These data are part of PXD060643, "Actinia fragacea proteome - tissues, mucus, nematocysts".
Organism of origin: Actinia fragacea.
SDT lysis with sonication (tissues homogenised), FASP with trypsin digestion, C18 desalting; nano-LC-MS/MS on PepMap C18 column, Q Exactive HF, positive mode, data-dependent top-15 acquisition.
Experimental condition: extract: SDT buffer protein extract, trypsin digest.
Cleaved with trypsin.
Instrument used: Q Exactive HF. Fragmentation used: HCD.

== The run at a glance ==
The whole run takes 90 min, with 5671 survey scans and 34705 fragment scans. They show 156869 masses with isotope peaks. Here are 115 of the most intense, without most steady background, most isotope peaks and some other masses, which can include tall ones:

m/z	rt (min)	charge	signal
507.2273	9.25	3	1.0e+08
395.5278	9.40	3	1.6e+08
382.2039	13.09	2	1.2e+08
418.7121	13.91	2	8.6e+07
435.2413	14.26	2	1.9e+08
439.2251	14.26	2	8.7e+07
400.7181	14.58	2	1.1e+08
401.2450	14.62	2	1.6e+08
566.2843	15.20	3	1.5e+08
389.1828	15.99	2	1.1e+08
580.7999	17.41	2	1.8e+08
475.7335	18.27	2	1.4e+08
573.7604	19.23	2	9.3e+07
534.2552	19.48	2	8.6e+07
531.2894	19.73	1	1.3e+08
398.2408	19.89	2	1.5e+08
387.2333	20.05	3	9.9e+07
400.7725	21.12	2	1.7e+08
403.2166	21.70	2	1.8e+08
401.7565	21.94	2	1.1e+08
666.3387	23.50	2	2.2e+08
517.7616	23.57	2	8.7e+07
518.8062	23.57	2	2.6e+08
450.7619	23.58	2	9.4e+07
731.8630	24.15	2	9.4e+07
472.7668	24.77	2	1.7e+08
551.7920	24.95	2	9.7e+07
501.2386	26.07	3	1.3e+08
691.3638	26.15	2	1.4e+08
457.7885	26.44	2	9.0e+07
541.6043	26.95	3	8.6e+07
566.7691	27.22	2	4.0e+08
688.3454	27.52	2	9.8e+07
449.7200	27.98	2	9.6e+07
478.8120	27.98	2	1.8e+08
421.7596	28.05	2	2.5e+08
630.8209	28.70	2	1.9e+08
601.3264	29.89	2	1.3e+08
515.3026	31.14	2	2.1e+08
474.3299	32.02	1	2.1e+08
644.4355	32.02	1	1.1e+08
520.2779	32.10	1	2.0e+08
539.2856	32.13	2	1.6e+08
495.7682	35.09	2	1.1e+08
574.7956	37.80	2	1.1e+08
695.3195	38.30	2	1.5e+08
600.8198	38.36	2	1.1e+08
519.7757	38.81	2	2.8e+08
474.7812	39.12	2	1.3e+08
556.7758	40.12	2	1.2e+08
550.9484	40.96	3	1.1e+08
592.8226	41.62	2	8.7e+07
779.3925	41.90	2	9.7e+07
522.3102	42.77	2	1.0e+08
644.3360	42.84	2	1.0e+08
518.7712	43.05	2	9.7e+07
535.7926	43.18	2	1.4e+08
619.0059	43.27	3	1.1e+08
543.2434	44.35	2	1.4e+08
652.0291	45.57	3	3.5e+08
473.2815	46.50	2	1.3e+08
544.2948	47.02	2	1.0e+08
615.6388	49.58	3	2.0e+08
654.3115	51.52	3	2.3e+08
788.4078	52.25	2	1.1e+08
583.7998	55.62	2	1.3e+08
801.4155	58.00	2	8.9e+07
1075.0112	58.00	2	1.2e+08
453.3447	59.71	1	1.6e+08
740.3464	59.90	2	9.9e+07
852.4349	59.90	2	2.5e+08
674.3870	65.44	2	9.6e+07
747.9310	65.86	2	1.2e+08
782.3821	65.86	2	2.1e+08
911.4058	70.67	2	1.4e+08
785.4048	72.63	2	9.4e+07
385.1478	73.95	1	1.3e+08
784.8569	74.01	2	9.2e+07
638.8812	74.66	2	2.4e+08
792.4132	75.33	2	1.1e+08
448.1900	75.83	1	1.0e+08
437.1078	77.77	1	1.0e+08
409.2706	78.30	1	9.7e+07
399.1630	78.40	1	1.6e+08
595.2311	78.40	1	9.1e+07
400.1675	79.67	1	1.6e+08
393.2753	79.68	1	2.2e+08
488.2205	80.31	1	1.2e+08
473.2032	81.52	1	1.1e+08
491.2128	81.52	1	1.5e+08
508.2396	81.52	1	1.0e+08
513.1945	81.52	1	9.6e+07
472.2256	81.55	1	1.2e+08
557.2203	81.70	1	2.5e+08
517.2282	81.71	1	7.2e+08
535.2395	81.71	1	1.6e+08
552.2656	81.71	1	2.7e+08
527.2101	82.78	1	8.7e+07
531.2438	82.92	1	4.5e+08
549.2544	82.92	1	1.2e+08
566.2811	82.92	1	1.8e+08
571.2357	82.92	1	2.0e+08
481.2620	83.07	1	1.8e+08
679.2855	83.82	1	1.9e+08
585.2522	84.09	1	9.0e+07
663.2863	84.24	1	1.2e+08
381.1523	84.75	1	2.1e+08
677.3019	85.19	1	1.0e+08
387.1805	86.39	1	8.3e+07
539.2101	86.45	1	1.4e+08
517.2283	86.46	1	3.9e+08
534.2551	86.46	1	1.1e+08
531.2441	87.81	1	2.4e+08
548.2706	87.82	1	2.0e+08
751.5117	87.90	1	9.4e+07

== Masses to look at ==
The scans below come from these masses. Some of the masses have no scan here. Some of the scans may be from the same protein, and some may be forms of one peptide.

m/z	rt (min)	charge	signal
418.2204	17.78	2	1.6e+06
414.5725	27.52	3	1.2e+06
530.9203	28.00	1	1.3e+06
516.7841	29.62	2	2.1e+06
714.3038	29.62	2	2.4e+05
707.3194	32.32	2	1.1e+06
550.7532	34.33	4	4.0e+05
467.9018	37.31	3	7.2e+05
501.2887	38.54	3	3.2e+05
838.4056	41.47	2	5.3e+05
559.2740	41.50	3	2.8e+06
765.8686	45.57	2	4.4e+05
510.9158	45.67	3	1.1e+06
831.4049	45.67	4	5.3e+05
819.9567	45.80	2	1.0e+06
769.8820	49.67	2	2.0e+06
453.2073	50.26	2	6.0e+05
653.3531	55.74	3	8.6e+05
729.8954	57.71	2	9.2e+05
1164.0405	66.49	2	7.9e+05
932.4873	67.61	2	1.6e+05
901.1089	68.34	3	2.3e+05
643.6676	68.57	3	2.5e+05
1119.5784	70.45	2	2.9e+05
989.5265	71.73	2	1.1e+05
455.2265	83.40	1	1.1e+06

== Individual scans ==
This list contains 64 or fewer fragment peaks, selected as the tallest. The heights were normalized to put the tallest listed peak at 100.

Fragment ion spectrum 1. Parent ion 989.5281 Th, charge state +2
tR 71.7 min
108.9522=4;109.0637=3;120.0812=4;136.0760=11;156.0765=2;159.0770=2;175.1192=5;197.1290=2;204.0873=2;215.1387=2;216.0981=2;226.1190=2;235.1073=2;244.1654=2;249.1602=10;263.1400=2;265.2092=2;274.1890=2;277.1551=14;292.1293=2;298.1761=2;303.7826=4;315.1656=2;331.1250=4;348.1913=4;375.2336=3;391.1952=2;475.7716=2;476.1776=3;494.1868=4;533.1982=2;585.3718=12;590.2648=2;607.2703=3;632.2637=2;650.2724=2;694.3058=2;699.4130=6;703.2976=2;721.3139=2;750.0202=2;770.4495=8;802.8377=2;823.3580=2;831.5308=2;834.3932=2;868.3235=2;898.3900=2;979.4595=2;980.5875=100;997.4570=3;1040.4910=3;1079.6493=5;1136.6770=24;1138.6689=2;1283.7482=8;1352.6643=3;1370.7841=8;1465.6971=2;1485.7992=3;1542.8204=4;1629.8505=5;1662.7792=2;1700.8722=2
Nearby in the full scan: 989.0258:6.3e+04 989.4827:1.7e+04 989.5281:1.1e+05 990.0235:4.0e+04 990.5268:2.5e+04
Proposed peptide: LYASGDSFGVPIANPLTVR via the M+1 peak, probability 0.99
From: Group XV phospholipase A2-like (LOC116306941, A0A6P8J4M4, Actinia tenebrosa)
Annotation:
- imm F, 120.0812
- imm Y, 136.0760
- int(AS), 159.0770
- y(1), 175.1192
- int(VP), 197.1290
- int(LT), 215.1387
- int(ASG), 216.0981
- int(YA), 235.1073
- a(2), 249.1602
- y(2), 274.1890
- b(2), 277.1551
- int(SFG), 292.1293
- int(ASGD), 331.1250
- b(3), 348.1913
- y(3), 375.2336
- int(SFGV), 391.1952
- y(5), 585.3718
- b(6), 607.2703
- b(7), 694.3058
- y(6), 699.4130
- y(7), 770.4495
- b(8)-H2O, 823.3580
- b(9), 898.3900
- b(10)-H2O, 979.4595
- y(9), 980.5875
- b(10), 997.4570
- y(10), 1079.6493
- y(11), 1136.6770
- y(12), 1283.7482
- y(13), 1370.7841
- y(14), 1485.7992
- y(15), 1542.8204
- y(16), 1629.8505
- y(17), 1700.8722

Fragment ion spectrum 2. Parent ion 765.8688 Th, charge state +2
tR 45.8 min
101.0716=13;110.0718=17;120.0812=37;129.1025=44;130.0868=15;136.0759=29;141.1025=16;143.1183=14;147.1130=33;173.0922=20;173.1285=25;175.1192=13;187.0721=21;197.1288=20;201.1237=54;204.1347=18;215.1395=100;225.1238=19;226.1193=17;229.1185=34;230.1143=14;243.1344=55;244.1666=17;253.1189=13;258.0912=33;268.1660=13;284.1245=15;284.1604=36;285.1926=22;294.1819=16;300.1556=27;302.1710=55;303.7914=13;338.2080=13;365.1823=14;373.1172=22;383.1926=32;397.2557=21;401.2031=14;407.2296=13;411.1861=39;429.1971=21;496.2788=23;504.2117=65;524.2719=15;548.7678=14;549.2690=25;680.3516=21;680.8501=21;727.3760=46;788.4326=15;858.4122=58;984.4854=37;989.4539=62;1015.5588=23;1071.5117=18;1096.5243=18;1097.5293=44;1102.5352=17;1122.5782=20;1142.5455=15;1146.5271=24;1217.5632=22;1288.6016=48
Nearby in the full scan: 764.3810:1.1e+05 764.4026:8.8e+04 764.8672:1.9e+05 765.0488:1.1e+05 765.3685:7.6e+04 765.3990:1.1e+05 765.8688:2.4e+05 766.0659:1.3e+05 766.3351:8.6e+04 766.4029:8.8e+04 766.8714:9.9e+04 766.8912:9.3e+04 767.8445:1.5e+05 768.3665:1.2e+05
Proposed peptide: EIADLMMTNDHLK, probability 0.99
From: Tropomodulin-1-like (LOC116299878, A0A6P8IEN3, Actinia tenebrosa)
Annotation:
- imm H, 110.0718
- y(1)-H2O, 129.1025
- y(1)-NH3, 130.0868
- y(1), 147.1130
- a(2), 215.1395
- b(2)-H2O, 225.1238
- b(2), 243.1344
- int(IAD), 300.1556
- y(3), 397.2557
- a(4), 401.2031
- b(4)-H2O, 411.1861
- b(4), 429.1971
- b(5)-H2O, 524.2719
- y(6), 727.3760
- y(7), 858.4122
- y(8), 989.4539
- y(9), 1102.5352
- y(10), 1217.5632
- y(11), 1288.6016

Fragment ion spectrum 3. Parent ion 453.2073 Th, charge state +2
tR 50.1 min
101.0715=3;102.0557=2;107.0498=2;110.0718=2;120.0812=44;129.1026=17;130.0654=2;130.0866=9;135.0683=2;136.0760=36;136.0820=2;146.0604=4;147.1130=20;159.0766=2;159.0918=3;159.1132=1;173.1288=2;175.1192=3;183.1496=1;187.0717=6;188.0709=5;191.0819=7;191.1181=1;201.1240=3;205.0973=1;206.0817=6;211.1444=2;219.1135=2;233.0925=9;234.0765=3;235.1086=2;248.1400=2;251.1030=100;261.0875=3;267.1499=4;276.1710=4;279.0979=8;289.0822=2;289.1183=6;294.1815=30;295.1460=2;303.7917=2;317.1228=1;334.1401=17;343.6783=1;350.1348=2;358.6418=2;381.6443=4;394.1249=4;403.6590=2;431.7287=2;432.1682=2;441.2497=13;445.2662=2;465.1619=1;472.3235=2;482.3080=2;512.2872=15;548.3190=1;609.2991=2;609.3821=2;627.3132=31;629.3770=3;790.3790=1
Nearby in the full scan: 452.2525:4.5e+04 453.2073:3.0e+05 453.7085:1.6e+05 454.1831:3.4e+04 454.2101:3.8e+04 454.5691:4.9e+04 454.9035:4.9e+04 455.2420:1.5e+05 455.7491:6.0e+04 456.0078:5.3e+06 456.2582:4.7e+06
Proposed peptide: DYDAFFK, probability 0.99
From: Group XV phospholipase A2-like (LOC116306941, A0A6P8J4M4, Actinia tenebrosa)
Annotation:
- imm F, 120.0812
- y(1)-H2O, 129.1026
- y(1)-NH3, 130.0866
- imm Y, 136.0760
- y(1), 147.1130
- int(DA-CO), 159.0766
- int(DA), 187.0717
- int(AF-CO), 191.1181
- int(AF), 219.1135
- a(2), 251.1030
- b(2)-H2O, 261.0875
- int(FF-CO), 267.1499
- y(2)-H2O, 276.1710
- b(2), 279.0979
- y(2), 294.1815
- int(FF), 295.1460
- int(DAF), 334.1401
- int(YDA), 350.1348
- b(3), 394.1249
- y(3), 441.2497
- b(4), 465.1619
- y(4), 512.2872
- y(5)-H2O, 609.2991
- y(5), 627.3132
- y(6), 790.3790

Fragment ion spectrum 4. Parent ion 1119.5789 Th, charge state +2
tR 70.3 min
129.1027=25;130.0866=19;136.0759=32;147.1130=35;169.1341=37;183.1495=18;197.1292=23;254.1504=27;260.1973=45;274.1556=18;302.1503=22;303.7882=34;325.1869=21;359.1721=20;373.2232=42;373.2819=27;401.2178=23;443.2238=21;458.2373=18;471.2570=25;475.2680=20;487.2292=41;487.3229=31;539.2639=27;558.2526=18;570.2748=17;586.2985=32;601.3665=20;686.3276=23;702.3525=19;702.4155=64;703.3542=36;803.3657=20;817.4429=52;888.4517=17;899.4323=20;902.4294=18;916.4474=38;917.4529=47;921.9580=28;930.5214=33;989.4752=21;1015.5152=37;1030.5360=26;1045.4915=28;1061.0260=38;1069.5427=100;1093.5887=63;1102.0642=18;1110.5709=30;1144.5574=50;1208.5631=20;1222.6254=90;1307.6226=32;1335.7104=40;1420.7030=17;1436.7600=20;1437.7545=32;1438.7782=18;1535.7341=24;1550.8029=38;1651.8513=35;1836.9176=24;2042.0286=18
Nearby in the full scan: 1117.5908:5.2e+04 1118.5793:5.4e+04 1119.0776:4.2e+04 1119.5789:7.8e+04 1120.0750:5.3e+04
Proposed peptide: VPGFGQTNTIEYLDTNNLIK via the M+1 peak, probability 0.99
From: Group XV phospholipase A2-like (LOC116306941, A0A6P8J4M4, Actinia tenebrosa)
Annotation:
- y(1)-H2O, 129.1027
- y(1)-NH3, 130.0866
- imm Y, 136.0759
- y(1), 147.1130
- a(2), 169.1341
- b(2), 197.1292
- b(3), 254.1504
- y(2), 260.1973
- int(PGF), 302.1503
- int(PGFG), 359.1721
- a(4), 373.2232
- y(3), 373.2819
- b(4), 401.2178
- int(TNNL), 443.2238
- b(5), 458.2373
- int(PGFGQ), 487.2292
- y(4), 487.3229
- b(6), 586.2985
- y(5), 601.3665
- y(6), 702.4155
- y(7), 817.4429
- b(9), 902.4294
- y(8), 930.5214
- b(10), 1015.5152
- y(19)-NH3++, 1061.0260
- y(19)++, 1069.5427
- y(9), 1093.5887
- p-NH3++, 1110.5709
- b(11), 1144.5574
- y(10), 1222.6254
- b(12), 1307.6226
- y(11), 1335.7104
- b(13), 1420.7030
- y(12), 1436.7600
- y(12) iso1, 1437.7545
- b(14), 1535.7341
- y(13), 1550.8029
- y(14), 1651.8513
- y(16), 1836.9176

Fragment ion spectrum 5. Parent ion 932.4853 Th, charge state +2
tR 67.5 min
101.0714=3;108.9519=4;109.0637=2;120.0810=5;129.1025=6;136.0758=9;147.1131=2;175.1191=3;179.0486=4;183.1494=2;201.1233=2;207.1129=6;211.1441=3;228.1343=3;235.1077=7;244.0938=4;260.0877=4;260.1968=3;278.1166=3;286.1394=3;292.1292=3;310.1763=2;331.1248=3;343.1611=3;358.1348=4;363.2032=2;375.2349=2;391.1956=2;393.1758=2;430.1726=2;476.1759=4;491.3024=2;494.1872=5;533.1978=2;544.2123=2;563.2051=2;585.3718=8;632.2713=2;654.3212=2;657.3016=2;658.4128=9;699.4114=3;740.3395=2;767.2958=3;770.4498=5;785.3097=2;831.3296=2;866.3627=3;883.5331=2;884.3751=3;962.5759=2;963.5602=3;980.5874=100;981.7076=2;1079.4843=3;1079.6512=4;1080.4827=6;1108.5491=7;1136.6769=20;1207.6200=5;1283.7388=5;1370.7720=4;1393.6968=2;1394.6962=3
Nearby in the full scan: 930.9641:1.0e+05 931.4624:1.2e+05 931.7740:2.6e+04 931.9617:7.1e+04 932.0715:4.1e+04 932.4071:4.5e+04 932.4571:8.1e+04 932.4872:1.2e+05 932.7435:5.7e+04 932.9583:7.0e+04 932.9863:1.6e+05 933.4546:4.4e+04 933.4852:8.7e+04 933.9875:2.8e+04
Proposed peptide: YASGDSFGVPIANPLTVR, probability 0.99
From: Group XV phospholipase A2-like (LOC116306941, A0A6P8J4M4, Actinia tenebrosa)
Annotation:
- imm F, 120.0810
- imm Y, 136.0758
- y(1), 175.1191
- int(PI-CO), 183.1494
- int(TV), 201.1233
- a(2), 207.1129
- int(PI), 211.1441
- b(2), 235.1077
- int(SGD), 260.0877
- int(SFG), 292.1292
- int(ASGD), 331.1248
- y(3), 375.2349
- int(SFGV), 391.1956
- b(5)-H2O, 476.1759
- b(5), 494.1872
- b(6)-H2O, 563.2051
- y(5), 585.3718
- y(6), 699.4114
- b(8)-H2O, 767.2958
- y(7), 770.4498
- b(8), 785.3097
- b(9)-H2O, 866.3627
- y(8), 883.5331
- b(9), 884.3751
- y(9)-H2O, 962.5759
- y(9)-NH3, 963.5602
- y(9), 980.5874
- y(10), 1079.6512
- y(11), 1136.6769
- y(12), 1283.7388
- y(13), 1370.7720

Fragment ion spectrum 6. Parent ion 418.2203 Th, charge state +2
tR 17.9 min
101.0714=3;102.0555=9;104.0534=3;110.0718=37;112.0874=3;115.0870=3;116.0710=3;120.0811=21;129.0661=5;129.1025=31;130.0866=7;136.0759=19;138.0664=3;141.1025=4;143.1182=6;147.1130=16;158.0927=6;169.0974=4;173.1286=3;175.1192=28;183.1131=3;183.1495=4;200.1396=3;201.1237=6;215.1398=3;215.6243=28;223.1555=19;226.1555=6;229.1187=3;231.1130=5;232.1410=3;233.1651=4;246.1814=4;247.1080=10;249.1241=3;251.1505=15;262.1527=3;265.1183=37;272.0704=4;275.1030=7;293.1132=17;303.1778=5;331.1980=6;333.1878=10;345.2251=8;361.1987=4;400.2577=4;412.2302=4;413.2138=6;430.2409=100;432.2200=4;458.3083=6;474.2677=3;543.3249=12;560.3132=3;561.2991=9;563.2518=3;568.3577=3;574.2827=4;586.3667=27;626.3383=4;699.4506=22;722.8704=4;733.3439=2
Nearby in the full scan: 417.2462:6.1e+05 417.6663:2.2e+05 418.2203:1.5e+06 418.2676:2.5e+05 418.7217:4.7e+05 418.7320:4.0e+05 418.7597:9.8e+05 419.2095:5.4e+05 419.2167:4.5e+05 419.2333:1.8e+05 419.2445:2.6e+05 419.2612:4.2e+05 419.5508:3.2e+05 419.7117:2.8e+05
Proposed peptide: EYIPASR, probability 0.98
From: Uncharacterized protein LOC116308747 (LOC116308747, A0A6P8J5U4, Actinia tenebrosa)
Annotation:
- a(1), 102.0555
- imm R-NH3, 112.0874
- imm Y, 136.0759
- int(PA-CO), 141.1025
- y(1)-NH3, 158.0927
- int(PA), 169.0974
- y(1), 175.1192
- y(4)++, 215.6243
- y(2), 262.1527
- a(2), 265.1183
- b(2)-H2O, 275.1030
- b(2), 293.1132
- y(3), 333.1878
- y(4)-H2O, 412.2302
- y(4)-NH3, 413.2138
- y(4), 430.2409
- y(5), 543.3249
- b(5), 574.2827
Likely interfering peptide: HLQLAVR (2+, m/z 418.76): b(2) 251.1505, y(3) 345.2251, y(4) 458.3083, y(5) 586.3667, y(6) 699.4506

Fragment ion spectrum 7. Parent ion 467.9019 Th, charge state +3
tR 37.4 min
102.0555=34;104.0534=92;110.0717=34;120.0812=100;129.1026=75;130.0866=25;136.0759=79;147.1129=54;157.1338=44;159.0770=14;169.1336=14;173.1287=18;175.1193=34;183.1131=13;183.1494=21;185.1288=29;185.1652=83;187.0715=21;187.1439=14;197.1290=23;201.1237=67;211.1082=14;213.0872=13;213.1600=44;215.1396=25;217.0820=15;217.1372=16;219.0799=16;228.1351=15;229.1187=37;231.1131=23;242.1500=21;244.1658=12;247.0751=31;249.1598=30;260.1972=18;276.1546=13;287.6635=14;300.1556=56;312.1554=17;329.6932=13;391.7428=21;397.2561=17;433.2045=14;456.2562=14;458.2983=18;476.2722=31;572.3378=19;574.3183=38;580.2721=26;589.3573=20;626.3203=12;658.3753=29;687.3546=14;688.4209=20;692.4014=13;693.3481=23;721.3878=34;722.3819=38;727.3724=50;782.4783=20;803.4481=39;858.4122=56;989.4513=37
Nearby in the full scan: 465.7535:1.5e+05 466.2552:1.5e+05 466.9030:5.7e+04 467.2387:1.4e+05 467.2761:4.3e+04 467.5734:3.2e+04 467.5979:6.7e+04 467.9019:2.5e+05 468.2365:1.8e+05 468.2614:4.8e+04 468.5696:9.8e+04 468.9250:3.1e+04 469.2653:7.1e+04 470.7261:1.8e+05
Compared with scan 2, the neutral mass is about 129.04 Da lighter. Shared peaks include that scan's y(1), y(3), y(6), y(7) and y(8). Moved by the same mass: that scan's b(4) to 300.1556 (b(3) here).
Proposed peptide: IADLMMTNDHLK, probability 0.99
From: Tropomodulin-1-like (LOC116299878, A0A6P8IEN3, Actinia tenebrosa)
Annotation:
- imm M, 104.0534
- imm H, 110.0717
- y(1)-H2O, 129.1026
- y(1)-NH3, 130.0866
- y(1), 147.1129
- a(2), 157.1338
- b(2), 185.1288
- y(2), 260.1972
- b(3), 300.1556
- y(3), 397.2561
- y(5), 626.3203
- y(6), 727.3724
- y(7), 858.4122
- y(8), 989.4513

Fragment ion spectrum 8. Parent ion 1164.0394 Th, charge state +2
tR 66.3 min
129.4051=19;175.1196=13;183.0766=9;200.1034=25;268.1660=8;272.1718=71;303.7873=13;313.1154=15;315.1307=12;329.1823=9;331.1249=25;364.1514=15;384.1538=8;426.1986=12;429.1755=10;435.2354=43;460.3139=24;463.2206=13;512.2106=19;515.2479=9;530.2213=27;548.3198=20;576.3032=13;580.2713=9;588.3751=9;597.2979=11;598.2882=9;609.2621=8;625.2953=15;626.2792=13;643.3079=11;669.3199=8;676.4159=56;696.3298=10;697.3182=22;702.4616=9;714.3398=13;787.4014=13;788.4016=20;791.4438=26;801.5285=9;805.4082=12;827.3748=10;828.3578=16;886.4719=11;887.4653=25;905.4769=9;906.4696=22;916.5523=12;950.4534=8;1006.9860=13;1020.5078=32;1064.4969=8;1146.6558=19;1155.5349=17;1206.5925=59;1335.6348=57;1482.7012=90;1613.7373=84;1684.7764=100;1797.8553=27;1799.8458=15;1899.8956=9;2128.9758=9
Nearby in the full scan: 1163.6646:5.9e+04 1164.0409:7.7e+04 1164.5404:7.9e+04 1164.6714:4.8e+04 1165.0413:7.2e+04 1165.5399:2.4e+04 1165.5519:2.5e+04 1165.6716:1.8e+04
Proposed peptide: unknown

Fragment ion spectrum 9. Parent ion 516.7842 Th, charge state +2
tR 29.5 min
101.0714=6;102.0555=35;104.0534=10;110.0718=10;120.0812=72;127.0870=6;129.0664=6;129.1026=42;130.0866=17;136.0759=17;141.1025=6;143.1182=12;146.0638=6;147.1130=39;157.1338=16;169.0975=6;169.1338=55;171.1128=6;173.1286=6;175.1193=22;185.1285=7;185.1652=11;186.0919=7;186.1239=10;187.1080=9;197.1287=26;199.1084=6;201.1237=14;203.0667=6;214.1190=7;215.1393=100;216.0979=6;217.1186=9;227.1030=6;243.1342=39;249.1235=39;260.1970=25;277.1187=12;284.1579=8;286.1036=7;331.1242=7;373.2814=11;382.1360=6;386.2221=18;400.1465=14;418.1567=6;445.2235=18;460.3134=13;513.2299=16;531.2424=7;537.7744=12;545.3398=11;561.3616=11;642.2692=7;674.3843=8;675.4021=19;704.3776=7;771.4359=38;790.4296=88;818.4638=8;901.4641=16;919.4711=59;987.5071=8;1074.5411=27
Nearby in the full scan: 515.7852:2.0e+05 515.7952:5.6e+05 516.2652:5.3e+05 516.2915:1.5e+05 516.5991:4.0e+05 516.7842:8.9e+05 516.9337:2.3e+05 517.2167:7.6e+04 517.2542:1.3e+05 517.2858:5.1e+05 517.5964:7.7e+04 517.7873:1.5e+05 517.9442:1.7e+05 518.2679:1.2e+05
Proposed peptide: LEDNTSLLK, probability 0.99
From: Tropomodulin-1-like (LOC116299878, A0A6P8IEN3, Actinia tenebrosa)
Annotation:
- imm E, 102.0555
- y(1)-H2O, 129.1026
- y(1)-NH3, 130.0866
- y(1), 147.1130
- a(2), 215.1393
- b(2), 243.1342
- y(2), 260.1970
- int(DNT), 331.1242
- y(3), 373.2814
- int(DNTS), 418.1567
- y(4), 460.3134
- y(5), 561.3616
- b(6)-H2O, 642.2692
- y(6), 675.4021
- y(7), 790.4296
- y(8)-H2O, 901.4641
- y(8), 919.4711

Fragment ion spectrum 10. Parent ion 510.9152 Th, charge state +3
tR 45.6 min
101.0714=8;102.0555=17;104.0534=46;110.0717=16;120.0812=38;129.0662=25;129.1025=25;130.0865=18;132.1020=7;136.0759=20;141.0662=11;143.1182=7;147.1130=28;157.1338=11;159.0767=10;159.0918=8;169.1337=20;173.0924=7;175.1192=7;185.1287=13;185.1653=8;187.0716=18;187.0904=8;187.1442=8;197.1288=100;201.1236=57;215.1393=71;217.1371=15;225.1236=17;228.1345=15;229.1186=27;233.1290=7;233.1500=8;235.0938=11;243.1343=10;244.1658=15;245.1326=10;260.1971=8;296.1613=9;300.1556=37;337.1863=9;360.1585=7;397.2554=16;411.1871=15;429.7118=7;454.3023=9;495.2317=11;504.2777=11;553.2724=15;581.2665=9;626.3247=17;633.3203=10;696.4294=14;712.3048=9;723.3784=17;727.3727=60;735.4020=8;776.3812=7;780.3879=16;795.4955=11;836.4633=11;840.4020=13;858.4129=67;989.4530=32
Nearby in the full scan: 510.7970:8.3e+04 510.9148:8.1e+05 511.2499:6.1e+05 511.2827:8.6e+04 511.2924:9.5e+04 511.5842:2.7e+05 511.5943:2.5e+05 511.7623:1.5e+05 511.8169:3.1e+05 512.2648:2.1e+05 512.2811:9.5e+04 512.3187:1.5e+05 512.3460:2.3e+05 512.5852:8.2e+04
Same neutral mass as scan 2, in a different charge state and at about the same time. The peaks in common include that scan's b(2), y(1), y(3), y(6), y(7) and y(8).
Proposed peptide: EIADLMMTNDHLK, probability 0.99
From: Tropomodulin-1-like (LOC116299878, A0A6P8IEN3, Actinia tenebrosa)
Annotation:
- a(1), 102.0555
- imm M, 104.0534
- imm H, 110.0717
- y(1)-H2O, 129.1025
- y(1)-NH3, 130.0865
- y(1), 147.1130
- a(2), 215.1393
- b(2)-H2O, 225.1236
- b(2), 243.1343
- y(2), 260.1971
- b(3)-H2O, 296.1613
- int(IAD), 300.1556
- int(DLM), 360.1585
- y(3), 397.2554
- b(4)-H2O, 411.1871
- y(7)++, 429.7118
- y(8)++, 495.2317
- y(5), 626.3247
- y(6), 727.3727
- y(7)-H2O, 840.4020
- y(7), 858.4129
- y(8), 989.4530

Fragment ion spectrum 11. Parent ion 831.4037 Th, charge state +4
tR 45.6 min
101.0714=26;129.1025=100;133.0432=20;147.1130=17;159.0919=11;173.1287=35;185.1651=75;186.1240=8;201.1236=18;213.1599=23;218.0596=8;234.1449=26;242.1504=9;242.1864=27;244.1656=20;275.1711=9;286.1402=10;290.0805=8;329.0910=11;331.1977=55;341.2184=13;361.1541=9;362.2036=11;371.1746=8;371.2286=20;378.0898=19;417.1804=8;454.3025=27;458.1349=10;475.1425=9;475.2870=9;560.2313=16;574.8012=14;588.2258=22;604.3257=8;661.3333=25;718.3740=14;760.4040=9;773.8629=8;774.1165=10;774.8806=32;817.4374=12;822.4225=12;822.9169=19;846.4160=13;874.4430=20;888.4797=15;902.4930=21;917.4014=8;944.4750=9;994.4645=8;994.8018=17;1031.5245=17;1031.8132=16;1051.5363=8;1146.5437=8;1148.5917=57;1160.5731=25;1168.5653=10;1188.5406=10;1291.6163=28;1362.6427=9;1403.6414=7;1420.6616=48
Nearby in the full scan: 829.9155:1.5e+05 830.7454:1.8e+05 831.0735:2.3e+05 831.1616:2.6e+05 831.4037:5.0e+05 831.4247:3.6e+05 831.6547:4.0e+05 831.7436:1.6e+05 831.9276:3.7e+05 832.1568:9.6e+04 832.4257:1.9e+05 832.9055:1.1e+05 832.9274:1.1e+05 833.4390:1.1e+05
Proposed peptide: VIQGC(+57.02)EVTVGQDKDDGTGKWPYAGTAEAIQK via the M+1 peak, probability 0.70; else VIQGC(+57.02)EVTVGQ(+0.98)DKDDGTGKWPYAGTAEAIQK, probability 0.10; else VIQ(+0.98)GC(+57.02)EVTVGQDKDDGTGKWPYAGTAEAIQK, probability 0.05
From: ES1 protein homolog, mitochondrial-like (LOC116292009, A0A6P8HR42, Actinia tenebrosa)
Annotation for the first candidate:
- imm Q, 101.0714
- y(1)-H2O, 129.1025
- imm C(cam), 133.0432
- y(1), 147.1130
- imm W, 159.0919
- a(2), 185.1651
- b(2), 213.1599
- y(2), 275.1711
- b(3), 341.2184
- y(3)-NH3, 371.2286
- y(11)++, 574.8012
- y(14)++, 760.4040
- y(8), 817.4374
- y(9), 888.4797
- b(19)++, 994.4645
- y(10), 1051.5363
- y(11), 1148.5917
- y(22)++, 1168.5653

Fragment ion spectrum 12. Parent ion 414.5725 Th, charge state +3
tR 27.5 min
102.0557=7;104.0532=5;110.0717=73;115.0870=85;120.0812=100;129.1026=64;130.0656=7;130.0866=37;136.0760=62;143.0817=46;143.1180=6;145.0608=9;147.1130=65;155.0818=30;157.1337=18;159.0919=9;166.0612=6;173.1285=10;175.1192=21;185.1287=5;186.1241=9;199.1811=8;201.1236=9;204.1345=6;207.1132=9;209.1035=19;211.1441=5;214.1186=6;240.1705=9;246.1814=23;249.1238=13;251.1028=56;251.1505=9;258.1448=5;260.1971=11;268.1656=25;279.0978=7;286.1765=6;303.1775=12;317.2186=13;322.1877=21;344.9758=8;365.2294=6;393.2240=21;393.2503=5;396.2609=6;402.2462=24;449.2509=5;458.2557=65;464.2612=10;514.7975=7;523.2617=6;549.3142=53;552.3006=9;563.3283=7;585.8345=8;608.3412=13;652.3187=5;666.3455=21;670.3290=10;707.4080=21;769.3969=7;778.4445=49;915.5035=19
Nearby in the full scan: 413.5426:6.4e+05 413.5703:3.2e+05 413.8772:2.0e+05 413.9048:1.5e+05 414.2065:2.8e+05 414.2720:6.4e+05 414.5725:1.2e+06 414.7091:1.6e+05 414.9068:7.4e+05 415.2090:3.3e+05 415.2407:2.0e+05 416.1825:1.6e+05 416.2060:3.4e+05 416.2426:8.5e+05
Proposed peptide: AAAIHAVNTFVK, probability 0.99
From: ribose-5-phosphate isomerase (LOC116305541, A0A6P8IW83, Actinia tenebrosa)
Annotation:
- imm H, 110.0717
- a(2), 115.0870
- imm F, 120.0812
- y(1)-H2O, 129.1026
- y(1)-NH3, 130.0866
- b(2), 143.0817
- y(1), 147.1130
- int(AI-CO), 157.1337
- int(AI), 185.1287
- a(3), 186.1241
- int(HA), 209.1035
- b(3), 214.1186
- y(2), 246.1814
- int(TF), 249.1238
- int(IH), 251.1505
- int(AIH), 322.1877
- int(AAIH), 393.2240
- y(3), 393.2503
- y(8)-H2O++, 449.2509
- y(8)++, 458.2557
- b(5), 464.2612
- y(9)++, 514.7975
- y(11)++, 585.8345
- y(5), 608.3412
- y(6), 707.4080
- y(7), 778.4445
- y(8), 915.5035

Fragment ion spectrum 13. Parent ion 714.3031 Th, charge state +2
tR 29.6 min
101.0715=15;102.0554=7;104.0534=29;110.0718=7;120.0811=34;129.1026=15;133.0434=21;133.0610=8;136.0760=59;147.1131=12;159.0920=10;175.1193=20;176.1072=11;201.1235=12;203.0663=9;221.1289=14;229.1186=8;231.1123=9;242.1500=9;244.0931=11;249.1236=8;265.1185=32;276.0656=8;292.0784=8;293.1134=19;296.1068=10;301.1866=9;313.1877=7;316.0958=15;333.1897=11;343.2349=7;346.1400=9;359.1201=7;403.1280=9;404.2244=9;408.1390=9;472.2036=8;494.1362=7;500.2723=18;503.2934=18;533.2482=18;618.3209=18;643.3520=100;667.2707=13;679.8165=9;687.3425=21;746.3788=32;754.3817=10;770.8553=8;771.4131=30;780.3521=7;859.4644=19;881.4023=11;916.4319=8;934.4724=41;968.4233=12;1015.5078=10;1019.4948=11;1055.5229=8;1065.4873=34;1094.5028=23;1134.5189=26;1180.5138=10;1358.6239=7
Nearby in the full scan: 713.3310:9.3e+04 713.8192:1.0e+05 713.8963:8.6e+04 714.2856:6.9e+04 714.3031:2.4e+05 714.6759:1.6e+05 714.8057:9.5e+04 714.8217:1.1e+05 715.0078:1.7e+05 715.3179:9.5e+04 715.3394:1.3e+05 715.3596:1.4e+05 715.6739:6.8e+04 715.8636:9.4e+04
Proposed peptide: DSMC(+57.02)YQPNVASR, probability 0.90
From: Uncharacterized protein LOC116306019 (LOC116306019, A0A6P8J194, Actinia tenebrosa)
Annotation:
- imm Q, 101.0715
- imm M, 104.0534
- imm C(cam), 133.0434
- imm Y, 136.0760
- y(1), 175.1193
- b(2), 203.0663
- b(3)-H2O, 316.0958
- y(3), 333.1897
- b(4), 494.1362
- y(6), 643.3520
- y(7)-NH3, 754.3817
- y(7), 771.4131
- y(8), 934.4724
- y(9), 1094.5028

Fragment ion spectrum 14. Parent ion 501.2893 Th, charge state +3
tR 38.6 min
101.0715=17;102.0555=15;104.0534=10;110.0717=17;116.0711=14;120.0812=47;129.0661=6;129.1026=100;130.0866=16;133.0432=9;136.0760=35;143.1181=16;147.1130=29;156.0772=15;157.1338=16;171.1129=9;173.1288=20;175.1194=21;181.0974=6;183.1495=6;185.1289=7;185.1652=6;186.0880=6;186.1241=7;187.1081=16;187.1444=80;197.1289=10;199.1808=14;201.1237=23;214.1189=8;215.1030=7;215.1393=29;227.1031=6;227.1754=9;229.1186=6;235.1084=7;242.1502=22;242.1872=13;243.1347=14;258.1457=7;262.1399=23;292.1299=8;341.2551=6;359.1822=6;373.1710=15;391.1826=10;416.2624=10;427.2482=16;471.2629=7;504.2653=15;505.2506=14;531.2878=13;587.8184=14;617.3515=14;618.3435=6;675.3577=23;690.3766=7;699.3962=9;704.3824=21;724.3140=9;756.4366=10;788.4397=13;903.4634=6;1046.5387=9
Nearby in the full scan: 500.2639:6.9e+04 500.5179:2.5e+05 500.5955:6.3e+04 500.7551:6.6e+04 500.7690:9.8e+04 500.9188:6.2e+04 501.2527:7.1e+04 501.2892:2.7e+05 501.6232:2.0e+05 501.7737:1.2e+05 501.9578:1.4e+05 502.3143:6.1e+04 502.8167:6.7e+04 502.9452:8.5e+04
Proposed peptide: TLIKENVSLIEDK, probability 0.99
From: Uncharacterized protein LOC116308747 (LOC116308747, A0A6P8J5U4, Actinia tenebrosa)
Annotation:
- imm E, 102.0555
- y(1)-H2O, 129.1026
- y(1)-NH3, 130.0866
- y(1), 147.1130
- a(2), 187.1444
- b(2)-H2O, 197.1289
- b(2), 215.1393
- y(2), 262.1399
- y(3)-H2O, 373.1710
- y(3), 391.1826
- y(4), 504.2653
- y(10)++, 587.8184
- y(5), 617.3515
- y(6), 704.3824
- y(9), 1046.5387

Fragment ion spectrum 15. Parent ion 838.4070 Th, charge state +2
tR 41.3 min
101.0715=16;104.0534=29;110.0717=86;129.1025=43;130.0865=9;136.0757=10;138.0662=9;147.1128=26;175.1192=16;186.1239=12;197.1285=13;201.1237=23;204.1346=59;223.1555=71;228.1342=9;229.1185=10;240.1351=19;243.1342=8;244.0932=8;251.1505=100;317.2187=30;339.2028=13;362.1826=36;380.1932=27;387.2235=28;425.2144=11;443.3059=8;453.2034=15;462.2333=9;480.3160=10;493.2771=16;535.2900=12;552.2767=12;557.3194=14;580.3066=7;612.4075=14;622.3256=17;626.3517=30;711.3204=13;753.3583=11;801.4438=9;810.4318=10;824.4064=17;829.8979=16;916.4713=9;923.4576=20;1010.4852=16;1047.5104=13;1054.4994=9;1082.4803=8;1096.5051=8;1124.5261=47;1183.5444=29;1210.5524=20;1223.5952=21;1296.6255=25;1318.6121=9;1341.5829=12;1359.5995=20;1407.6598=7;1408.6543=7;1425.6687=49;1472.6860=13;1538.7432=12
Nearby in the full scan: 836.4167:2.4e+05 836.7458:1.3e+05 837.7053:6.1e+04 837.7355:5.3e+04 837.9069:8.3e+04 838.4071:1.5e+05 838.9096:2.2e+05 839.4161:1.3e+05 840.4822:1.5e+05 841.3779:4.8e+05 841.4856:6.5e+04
Proposed peptide: HLELSNTQMSSMIGK, probability 0.90
From: Tropomodulin-1-like (LOC116299878, A0A6P8IEN3, Actinia tenebrosa)
Annotation:
- imm Q, 101.0715
- imm M, 104.0534
- imm H, 110.0717
- y(1)-H2O, 129.1025
- y(1)-NH3, 130.0865
- y(1), 147.1128
- y(2)-H2O, 186.1239
- int(LS), 201.1237
- y(2), 204.1346
- a(2), 223.1555
- int(LE), 243.1342
- b(2), 251.1505
- y(3), 317.2187
- b(3)-H2O, 362.1826
- b(3), 380.1932
- b(8)++, 462.2333
- b(4), 493.2771
- y(5), 535.2900
- b(5), 580.3066
- y(6), 622.3256
- y(7), 753.3583
- p-NH3++, 829.8979
- b(8), 923.4576
- b(9), 1054.4994
- y(10), 1096.5051
- y(11), 1183.5444
- b(11)-H2O, 1210.5524
- y(12), 1296.6255
- b(12)-H2O, 1341.5829
- b(12), 1359.5995
- y(13)-H2O, 1407.6598
- y(13)-NH3, 1408.6543
- y(13), 1425.6687
- b(13), 1472.6860
- y(14), 1538.7432

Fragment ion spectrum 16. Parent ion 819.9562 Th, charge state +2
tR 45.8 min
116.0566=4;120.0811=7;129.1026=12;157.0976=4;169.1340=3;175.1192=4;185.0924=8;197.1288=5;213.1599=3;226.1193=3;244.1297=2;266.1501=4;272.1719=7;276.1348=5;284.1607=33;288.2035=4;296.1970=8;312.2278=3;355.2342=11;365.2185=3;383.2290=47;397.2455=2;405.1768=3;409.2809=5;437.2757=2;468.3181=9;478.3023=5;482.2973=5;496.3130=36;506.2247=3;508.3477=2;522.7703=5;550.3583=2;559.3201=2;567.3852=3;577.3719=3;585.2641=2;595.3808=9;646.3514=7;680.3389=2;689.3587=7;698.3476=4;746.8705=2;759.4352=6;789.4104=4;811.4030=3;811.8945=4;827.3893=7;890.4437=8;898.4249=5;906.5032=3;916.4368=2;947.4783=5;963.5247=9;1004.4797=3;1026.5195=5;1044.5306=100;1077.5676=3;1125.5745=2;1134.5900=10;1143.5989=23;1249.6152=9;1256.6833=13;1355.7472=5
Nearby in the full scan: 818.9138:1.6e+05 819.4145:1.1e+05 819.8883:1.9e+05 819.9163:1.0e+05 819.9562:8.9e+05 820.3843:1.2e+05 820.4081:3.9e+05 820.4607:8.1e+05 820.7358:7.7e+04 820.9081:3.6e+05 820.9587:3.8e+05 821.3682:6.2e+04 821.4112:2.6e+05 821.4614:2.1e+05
Proposed peptide: SPVVIVPGTGGSQLEAK, probability 0.99
From: Group XV phospholipase A2-like (LOC116306941, A0A6P8J4M4, Actinia tenebrosa)
Annotation:
- y(1)-H2O, 129.1026
- a(2), 157.0976
- int(PV-CO), 169.1340
- b(2), 185.0924
- int(PV), 197.1288
- int(VI), 213.1599
- b(3)-H2O, 266.1501
- b(3), 284.1607
- int(PVV), 296.1970
- int(VVI), 312.2278
- a(4), 355.2342
- b(4)-H2O, 365.2185
- b(4), 383.2290
- int(PVVI), 409.2809
- a(5), 468.3181
- b(5)-H2O, 478.3023
- b(5), 496.3130
- int(PVVIV), 508.3477
- y(11)++, 522.7703
- a(6), 567.3852
- b(6)-H2O, 577.3719
- b(6), 595.3808
- y(8), 789.4104
- y(10), 947.4783
- y(11)-H2O, 1026.5195
- y(11), 1044.5306
- y(12), 1143.5989
- y(13), 1256.6833
- y(14), 1355.7472

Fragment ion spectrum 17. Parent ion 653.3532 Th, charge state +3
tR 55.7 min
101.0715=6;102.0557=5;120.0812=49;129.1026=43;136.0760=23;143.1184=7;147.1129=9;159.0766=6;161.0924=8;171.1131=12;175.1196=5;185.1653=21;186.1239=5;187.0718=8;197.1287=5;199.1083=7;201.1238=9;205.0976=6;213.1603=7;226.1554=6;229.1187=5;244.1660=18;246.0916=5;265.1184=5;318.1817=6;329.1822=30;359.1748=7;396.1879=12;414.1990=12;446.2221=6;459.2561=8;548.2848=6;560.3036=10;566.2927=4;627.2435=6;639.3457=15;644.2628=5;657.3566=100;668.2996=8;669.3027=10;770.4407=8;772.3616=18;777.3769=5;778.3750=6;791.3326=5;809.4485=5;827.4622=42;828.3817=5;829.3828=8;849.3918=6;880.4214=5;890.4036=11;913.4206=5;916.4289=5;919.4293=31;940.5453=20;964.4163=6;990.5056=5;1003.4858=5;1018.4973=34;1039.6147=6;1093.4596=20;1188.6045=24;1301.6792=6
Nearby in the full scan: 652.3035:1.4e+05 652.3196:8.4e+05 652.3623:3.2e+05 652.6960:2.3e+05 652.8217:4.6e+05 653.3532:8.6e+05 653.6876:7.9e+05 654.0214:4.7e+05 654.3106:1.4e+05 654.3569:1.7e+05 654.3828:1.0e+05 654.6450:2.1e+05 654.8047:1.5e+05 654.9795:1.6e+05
Proposed peptide: KPGPDNYFVLGLPTGGTPK, probability 0.99
From: Glucosamine-6-phosphate isomerase (LOC116307094, A0A6P8J7L0, Actinia tenebrosa)
Annotation:
- imm F, 120.0812
- y(1)-H2O, 129.1026
- imm Y, 136.0760
- int(LG-CO), 143.1184
- y(1), 147.1129
- int(TG), 159.0766
- int(LG), 171.1131
- int(VL-CO), 185.1653
- int(PT), 199.1083
- int(VL), 213.1603
- b(2), 226.1554
- y(2), 244.1660
- y(7)++, 329.1822
- int(PTGGT), 414.1990
- y(5), 459.2561
- y(6), 560.3036
- b(10)++, 566.2927
- y(7)-H2O, 639.3457
- int(PGPDNY), 644.2628
- y(7), 657.3566
- y(8), 770.4407
- b(7), 772.3616
- y(9)-H2O, 809.4485
- y(9), 827.4622
- b(8), 919.4293
- y(10), 940.5453
- a(9), 990.5056
- b(9), 1018.4973
- y(11), 1039.6147
- b(11), 1188.6045
- b(12), 1301.6792

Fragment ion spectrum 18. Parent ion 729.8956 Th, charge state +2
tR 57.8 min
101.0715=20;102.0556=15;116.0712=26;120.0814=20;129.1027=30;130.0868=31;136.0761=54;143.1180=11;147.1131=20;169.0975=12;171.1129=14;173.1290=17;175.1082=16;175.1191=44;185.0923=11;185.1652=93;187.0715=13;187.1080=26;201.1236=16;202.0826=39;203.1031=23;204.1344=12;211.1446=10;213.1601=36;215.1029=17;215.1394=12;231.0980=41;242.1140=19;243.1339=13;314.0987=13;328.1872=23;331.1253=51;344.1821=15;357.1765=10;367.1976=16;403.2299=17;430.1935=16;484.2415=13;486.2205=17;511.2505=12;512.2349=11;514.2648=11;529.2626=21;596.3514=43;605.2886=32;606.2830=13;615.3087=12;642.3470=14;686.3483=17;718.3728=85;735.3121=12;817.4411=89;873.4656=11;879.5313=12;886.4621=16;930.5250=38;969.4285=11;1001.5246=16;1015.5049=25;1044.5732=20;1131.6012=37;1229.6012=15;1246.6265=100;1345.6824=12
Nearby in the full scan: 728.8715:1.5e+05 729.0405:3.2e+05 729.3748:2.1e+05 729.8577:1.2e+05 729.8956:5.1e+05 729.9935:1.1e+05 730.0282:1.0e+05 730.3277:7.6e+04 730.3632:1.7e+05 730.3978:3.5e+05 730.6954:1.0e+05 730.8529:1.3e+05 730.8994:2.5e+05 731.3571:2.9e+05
Proposed peptide: IVDSNLVLSDLDR, probability 0.99
From: ribose-5-phosphate isomerase (LOC116305541, A0A6P8IW83, Actinia tenebrosa)
Annotation:
- int(LS-CO), 173.1290
- y(1), 175.1191
- a(2), 185.1652
- int(VD-CO), 187.1080
- int(LS), 201.1236
- int(SN), 202.0826
- b(2), 213.1601
- int(VD), 215.1029
- b(3), 328.1872
- y(3), 403.2299
- int(DSNL), 430.1935
- b(5)-H2O, 511.2505
- b(5)-NH3, 512.2349
- b(5), 529.2626
- y(5), 605.2886
- y(11)-NH3++, 615.3087
- b(6), 642.3470
- y(6), 718.3728
- y(7), 817.4411
- y(8), 930.5250
- y(9), 1044.5732
- y(10), 1131.6012
- y(11)-NH3, 1229.6012
- y(11), 1246.6265

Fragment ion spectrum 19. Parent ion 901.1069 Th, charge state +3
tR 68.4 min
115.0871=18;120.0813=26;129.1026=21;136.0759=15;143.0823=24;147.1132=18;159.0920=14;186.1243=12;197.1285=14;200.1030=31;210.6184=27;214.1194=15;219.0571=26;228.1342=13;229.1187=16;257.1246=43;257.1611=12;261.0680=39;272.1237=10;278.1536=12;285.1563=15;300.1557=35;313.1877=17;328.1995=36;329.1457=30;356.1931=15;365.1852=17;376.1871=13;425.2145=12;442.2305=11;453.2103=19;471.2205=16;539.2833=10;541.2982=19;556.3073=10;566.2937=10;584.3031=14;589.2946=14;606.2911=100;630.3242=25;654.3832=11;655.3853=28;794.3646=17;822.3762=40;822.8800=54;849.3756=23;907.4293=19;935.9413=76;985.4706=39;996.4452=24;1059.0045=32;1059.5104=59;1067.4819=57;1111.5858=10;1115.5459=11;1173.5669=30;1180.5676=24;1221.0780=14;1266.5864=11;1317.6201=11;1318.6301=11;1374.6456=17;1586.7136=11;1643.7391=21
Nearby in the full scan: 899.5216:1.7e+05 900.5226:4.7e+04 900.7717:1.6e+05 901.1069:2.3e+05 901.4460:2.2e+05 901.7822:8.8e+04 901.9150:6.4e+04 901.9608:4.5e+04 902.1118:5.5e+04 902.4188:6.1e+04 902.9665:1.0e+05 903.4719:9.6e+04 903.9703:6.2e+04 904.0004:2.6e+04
Proposed peptide: AAGGVDLFVGGIGPDGHIAFNEPGSSMK via the M+1 peak, probability 0.99
From: Glucosamine-6-phosphate isomerase (LOC116307094, A0A6P8J7L0, Actinia tenebrosa)
Annotation:
- a(2), 115.0871
- imm F, 120.0813
- y(1)-H2O, 129.1026
- b(2), 143.0823
- y(1), 147.1132
- b(3), 200.1030
- int(GGV), 214.1194
- int(GGI), 228.1342
- int(DL), 229.1187
- b(4), 257.1246
- int(GVD), 272.1237
- y(2), 278.1536
- int(AGGV), 285.1563
- a(5), 328.1995
- int(GGVD), 329.1457
- b(5), 356.1931
- y(3), 365.1852
- int(DLF), 376.1871
- b(6)-H2O, 453.2103
- b(6), 471.2205
- a(7), 556.3073
- b(7)-H2O, 566.2937
- b(7), 584.3031
- y(6), 606.2911
- y(16)++, 822.3762
- y(16)++ iso1, 822.8800
- y(8), 849.3756
- y(18)++, 907.4293
- y(19)++, 935.9413
- y(20)++, 985.4706
- y(9), 996.4452
- y(21)++, 1059.0045
- y(21)++ iso1, 1059.5104
- y(10), 1067.4819
- y(22)++, 1115.5459
- y(11), 1180.5676
- y(12), 1317.6201
- y(12) iso1, 1318.6301
- y(13), 1374.6456
- y(15), 1586.7136
- y(16), 1643.7391

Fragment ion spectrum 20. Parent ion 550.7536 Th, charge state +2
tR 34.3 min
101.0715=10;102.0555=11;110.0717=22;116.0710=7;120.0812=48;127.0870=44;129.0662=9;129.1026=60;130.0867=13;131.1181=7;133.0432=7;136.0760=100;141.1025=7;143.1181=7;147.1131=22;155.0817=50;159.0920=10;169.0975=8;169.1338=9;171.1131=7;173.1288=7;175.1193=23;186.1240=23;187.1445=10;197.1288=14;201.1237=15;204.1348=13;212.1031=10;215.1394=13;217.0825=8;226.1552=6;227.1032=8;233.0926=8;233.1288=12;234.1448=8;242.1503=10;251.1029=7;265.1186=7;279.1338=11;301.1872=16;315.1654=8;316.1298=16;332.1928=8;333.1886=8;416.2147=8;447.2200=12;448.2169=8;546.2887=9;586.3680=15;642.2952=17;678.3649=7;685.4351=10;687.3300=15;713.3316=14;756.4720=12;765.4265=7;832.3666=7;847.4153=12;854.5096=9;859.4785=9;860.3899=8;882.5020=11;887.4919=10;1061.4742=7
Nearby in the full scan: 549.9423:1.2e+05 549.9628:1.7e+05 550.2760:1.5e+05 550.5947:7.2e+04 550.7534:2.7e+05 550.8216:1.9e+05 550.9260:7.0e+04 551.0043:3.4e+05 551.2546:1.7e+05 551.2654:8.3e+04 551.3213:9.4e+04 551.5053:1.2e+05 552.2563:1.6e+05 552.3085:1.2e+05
Proposed peptide: unidentified

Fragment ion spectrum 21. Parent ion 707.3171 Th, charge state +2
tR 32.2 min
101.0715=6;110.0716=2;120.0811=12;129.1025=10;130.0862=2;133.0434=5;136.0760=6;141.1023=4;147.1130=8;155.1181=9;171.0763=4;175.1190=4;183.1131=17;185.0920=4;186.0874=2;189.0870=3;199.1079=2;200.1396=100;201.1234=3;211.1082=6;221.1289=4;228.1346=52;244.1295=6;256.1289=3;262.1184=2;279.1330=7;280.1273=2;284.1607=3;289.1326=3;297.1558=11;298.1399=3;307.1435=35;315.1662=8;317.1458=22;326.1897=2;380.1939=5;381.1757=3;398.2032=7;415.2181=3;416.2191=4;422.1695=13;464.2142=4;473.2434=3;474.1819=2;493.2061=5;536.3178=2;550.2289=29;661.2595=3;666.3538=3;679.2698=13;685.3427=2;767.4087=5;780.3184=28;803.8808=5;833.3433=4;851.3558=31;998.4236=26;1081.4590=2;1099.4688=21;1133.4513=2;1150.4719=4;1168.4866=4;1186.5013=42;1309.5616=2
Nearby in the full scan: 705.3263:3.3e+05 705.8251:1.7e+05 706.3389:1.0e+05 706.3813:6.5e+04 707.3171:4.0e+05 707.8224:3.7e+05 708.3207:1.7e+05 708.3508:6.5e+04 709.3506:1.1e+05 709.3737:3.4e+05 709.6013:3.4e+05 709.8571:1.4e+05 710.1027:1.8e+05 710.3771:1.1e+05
Proposed peptide: NLSTFATEGADC(+57.02)K, probability 0.90
From: ES1 protein homolog, mitochondrial-like (LOC116292009, A0A6P8HR42, Actinia tenebrosa)
Annotation:
- imm F, 120.0811
- y(1)-H2O, 129.1025
- y(1)-NH3, 130.0862
- imm C(cam), 133.0434
- y(1), 147.1130
- int(ST-H2O), 171.0763
- int(LS-H2O), 183.1131
- int(ST), 189.0870
- a(2), 200.1396
- int(LS), 201.1234
- b(2)-NH3, 211.1082
- b(2), 228.1346
- y(2)-H2O, 289.1326
- b(3)-H2O, 297.1558
- b(3)-NH3, 298.1399
- y(2), 307.1435
- b(3), 315.1662
- b(4)-H2O, 398.2032
- y(3), 422.1695
- y(4), 493.2061
- y(5), 550.2289
- y(6)-H2O, 661.2595
- y(6), 679.2698
- y(7), 780.3184
- y(8)-H2O, 833.3433
- y(8), 851.3558
- y(9), 998.4236
- y(10)-H2O, 1081.4590
- y(10), 1099.4688
- y(11)-H2O, 1168.4866
- y(11), 1186.5013

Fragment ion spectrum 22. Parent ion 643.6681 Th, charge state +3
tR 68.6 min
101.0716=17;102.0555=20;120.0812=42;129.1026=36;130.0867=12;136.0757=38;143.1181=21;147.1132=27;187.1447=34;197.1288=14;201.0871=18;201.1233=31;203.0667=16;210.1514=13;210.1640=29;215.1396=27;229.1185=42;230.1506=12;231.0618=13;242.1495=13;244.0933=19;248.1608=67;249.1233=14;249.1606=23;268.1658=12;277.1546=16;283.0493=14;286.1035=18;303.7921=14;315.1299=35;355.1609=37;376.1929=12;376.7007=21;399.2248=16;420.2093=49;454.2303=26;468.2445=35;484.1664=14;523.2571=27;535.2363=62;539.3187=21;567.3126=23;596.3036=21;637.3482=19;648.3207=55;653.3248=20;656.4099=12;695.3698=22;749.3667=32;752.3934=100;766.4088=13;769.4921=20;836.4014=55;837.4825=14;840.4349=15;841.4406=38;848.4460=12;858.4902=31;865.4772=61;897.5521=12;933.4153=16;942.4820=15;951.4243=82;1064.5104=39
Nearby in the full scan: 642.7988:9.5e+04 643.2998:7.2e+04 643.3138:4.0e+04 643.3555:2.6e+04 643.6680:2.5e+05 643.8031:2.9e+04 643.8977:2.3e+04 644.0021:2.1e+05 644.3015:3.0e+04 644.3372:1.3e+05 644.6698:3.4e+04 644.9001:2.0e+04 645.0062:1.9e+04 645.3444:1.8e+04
Proposed peptide: VPEQIQGILDSTIDGDTK, probability 0.99
From: Uncharacterized protein LOC116308747 (LOC116308747, A0A6P8J5U4, Actinia tenebrosa)
Annotation:
- imm Q, 101.0716
- imm E, 102.0555
- y(1)-H2O, 129.1026
- y(1)-NH3, 130.0867
- y(1), 147.1132
- int(TI-CO), 187.1447
- b(2), 197.1288
- int(LD-CO), 201.1233
- int(DS), 203.0667
- int(TI), 215.1396
- int(LD), 229.1185
- y(2)-H2O, 230.1506
- int(QI), 242.1495
- y(2), 248.1608
- int(PEQ), 355.1609
- int(GILD), 399.2248
- y(4), 420.2093
- b(4), 454.2303
- int(PEQI), 468.2445
- y(5), 535.2363
- a(5), 539.3187
- b(5), 567.3126
- int(PEQIQ), 596.3036
- y(6), 648.3207
- int(PEQIQG), 653.3248
- b(6), 695.3698
- y(7), 749.3667
- b(7), 752.3934
- y(8), 836.4014
- a(8), 837.4825
- b(8)-NH3, 848.4460
- b(8), 865.4772
- y(9)-H2O, 933.4153
- y(9), 951.4243
- y(10), 1064.5104

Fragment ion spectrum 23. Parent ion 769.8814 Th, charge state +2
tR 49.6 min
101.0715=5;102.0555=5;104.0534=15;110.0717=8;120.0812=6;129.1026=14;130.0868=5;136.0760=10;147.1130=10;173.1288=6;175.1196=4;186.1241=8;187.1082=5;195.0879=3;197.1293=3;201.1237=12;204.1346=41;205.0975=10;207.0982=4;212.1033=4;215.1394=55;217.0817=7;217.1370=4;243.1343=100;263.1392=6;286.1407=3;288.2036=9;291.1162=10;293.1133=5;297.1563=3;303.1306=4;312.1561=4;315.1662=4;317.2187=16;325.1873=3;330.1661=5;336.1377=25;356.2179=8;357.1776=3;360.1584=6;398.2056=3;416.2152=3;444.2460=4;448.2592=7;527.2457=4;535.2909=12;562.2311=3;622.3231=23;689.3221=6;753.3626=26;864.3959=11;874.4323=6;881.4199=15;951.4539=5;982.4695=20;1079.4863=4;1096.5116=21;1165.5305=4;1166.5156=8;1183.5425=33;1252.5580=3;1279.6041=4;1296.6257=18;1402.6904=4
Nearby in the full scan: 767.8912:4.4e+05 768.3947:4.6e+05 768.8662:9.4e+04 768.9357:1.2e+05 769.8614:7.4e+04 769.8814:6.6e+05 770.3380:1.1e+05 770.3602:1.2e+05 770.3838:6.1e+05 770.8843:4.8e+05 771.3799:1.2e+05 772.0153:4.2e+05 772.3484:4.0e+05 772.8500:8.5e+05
Against scan 15, the neutral mass is about 137.05 Da lighter. Recurring here: scan 15's y(2), y(3), y(5), y(6), y(7), y(10), y(11) and y(12). Moved by the same mass: scan 15's b(3) to 243.1343 (b(2) here), b(4) to 356.2179 (b(3) here).
Proposed peptide: LELSNTQMSSMIGK, probability 0.99
From: Tropomodulin-1-like (LOC116299878, A0A6P8IEN3, Actinia tenebrosa)
Annotation:
- imm Q, 101.0715
- imm E, 102.0555
- imm M, 104.0534
- y(1)-H2O, 129.1026
- y(1)-NH3, 130.0868
- y(1), 147.1130
- int(LS-CO), 173.1288
- y(2)-H2O, 186.1241
- y(2)-NH3, 187.1082
- int(LS), 201.1237
- y(2), 204.1346
- a(2), 215.1394
- b(2), 243.1343
- int(LSN-H2O), 297.1563
- int(SNT), 303.1306
- int(ELS-H2O), 312.1561
- int(LSN), 315.1662
- y(3), 317.2187
- int(ELS), 330.1661
- b(3), 356.2179
- int(LSNT), 416.2152
- y(4), 448.2592
- y(5), 535.2909
- y(6), 622.3231
- y(7), 753.3626
- y(8)-NH3, 864.3959
- y(8), 881.4199
- y(9), 982.4695
- y(10)-NH3, 1079.4863
- y(10), 1096.5116
- y(11)-H2O, 1165.5305
- y(11)-NH3, 1166.5156
- y(11), 1183.5425
- y(12)-NH3, 1279.6041
- y(12), 1296.6257

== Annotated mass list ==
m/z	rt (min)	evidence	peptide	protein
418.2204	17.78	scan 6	EYIPASR	Uncharacterized protein LOC116308747 (A0A6P8J5U4)
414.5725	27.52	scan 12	AAAIHAVNTFVK	ribose-5-phosphate isomerase (A0A6P8IW83)
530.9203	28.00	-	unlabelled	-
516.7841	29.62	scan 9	LEDNTSLLK	Tropomodulin-1-like (A0A6P8IEN3)
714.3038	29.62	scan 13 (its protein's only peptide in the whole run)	DSMC(+57.02)YQPNVASR	Uncharacterized protein LOC116306019 (A0A6P8J194) (rests on one peptide)
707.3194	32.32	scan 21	NLSTFATEGADC(+57.02)K	ES1 protein homolog, mitochondrial-like (A0A6P8HR42)
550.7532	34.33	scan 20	unlabelled	-
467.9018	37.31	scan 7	IADLMMTNDHLK	Tropomodulin-1-like (A0A6P8IEN3)
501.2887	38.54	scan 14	TLIKENVSLIEDK	Uncharacterized protein LOC116308747 (A0A6P8J5U4)
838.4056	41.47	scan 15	HLELSNTQMSSMIGK	Tropomodulin-1-like (A0A6P8IEN3)
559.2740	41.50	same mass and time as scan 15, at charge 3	HLELSNTQMSSMIGK	Tropomodulin-1-like (A0A6P8IEN3)
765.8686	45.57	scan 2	EIADLMMTNDHLK	Tropomodulin-1-like (A0A6P8IEN3)
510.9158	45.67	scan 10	EIADLMMTNDHLK	Tropomodulin-1-like (A0A6P8IEN3)
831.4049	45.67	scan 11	VIQGC(+57.02)EVTVGQDKDDGTGKWPYAGTAEAIQK via the M+1 peak (uncertain)	ES1 protein homolog, mitochondrial-like (A0A6P8HR42)
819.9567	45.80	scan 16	SPVVIVPGTGGSQLEAK	Group XV phospholipase A2-like (A0A6P8J4M4)
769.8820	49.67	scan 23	LELSNTQMSSMIGK	Tropomodulin-1-like (A0A6P8IEN3)
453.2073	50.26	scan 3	DYDAFFK	Group XV phospholipase A2-like (A0A6P8J4M4)
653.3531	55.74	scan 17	KPGPDNYFVLGLPTGGTPK	Glucosamine-6-phosphate isomerase (A0A6P8J7L0)
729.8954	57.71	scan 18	IVDSNLVLSDLDR	ribose-5-phosphate isomerase (A0A6P8IW83)
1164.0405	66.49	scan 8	unlabelled	-
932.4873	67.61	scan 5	YASGDSFGVPIANPLTVR	Group XV phospholipase A2-like (A0A6P8J4M4)
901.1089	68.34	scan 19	AAGGVDLFVGGIGPDGHIAFNEPGSSMK via the M+1 peak	Glucosamine-6-phosphate isomerase (A0A6P8J7L0)
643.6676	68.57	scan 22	VPEQIQGILDSTIDGDTK	Uncharacterized protein LOC116308747 (A0A6P8J5U4)
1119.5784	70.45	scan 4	VPGFGQTNTIEYLDTNNLIK via the M+1 peak	Group XV phospholipase A2-like (A0A6P8J4M4)
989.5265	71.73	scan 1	LYASGDSFGVPIANPLTVR via the M+1 peak	Group XV phospholipase A2-like (A0A6P8J4M4)
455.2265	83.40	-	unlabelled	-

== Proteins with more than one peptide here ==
- Scans 1, 3, 4, 5 and 16: 5 peptides of Group XV phospholipase A2-like (LOC116306941, A0A6P8J4M4, Actinia tenebrosa). These scans cover residues 39-55, 116-135, 239-257 and 294-300 of its 413 residues.
- Scans 2, 7, 9, 10, 15 and 23: 5 peptides of Tropomodulin-1-like (LOC116299878, A0A6P8IEN3, Actinia tenebrosa). These scans cover residues 222-249 and 313-321 of its 389 residues.
- Scans 6, 14 and 22: 3 peptides of Uncharacterized protein LOC116308747 (LOC116308747, A0A6P8J5U4, Actinia tenebrosa). These scans cover residues 3-20, 38-50 and 65-71 of its 418 residues.
- Scans 11 and 21: 2 peptides of ES1 protein homolog, mitochondrial-like (LOC116292009, A0A6P8HR42, Actinia tenebrosa). These scans cover residues 124-136 and 168-198 of its 250 residues.
- Scans 12 and 18: 2 peptides of ribose-5-phosphate isomerase (LOC116305541, A0A6P8IW83, Actinia tenebrosa). These scans cover residues 36-47 and 91-103 of its 259 residues.
- Scans 17 and 19: 2 peptides of Glucosamine-6-phosphate isomerase (LOC116307094, A0A6P8J7L0, Actinia tenebrosa). These scans cover residues 28-46 and 127-154 of its 290 residues.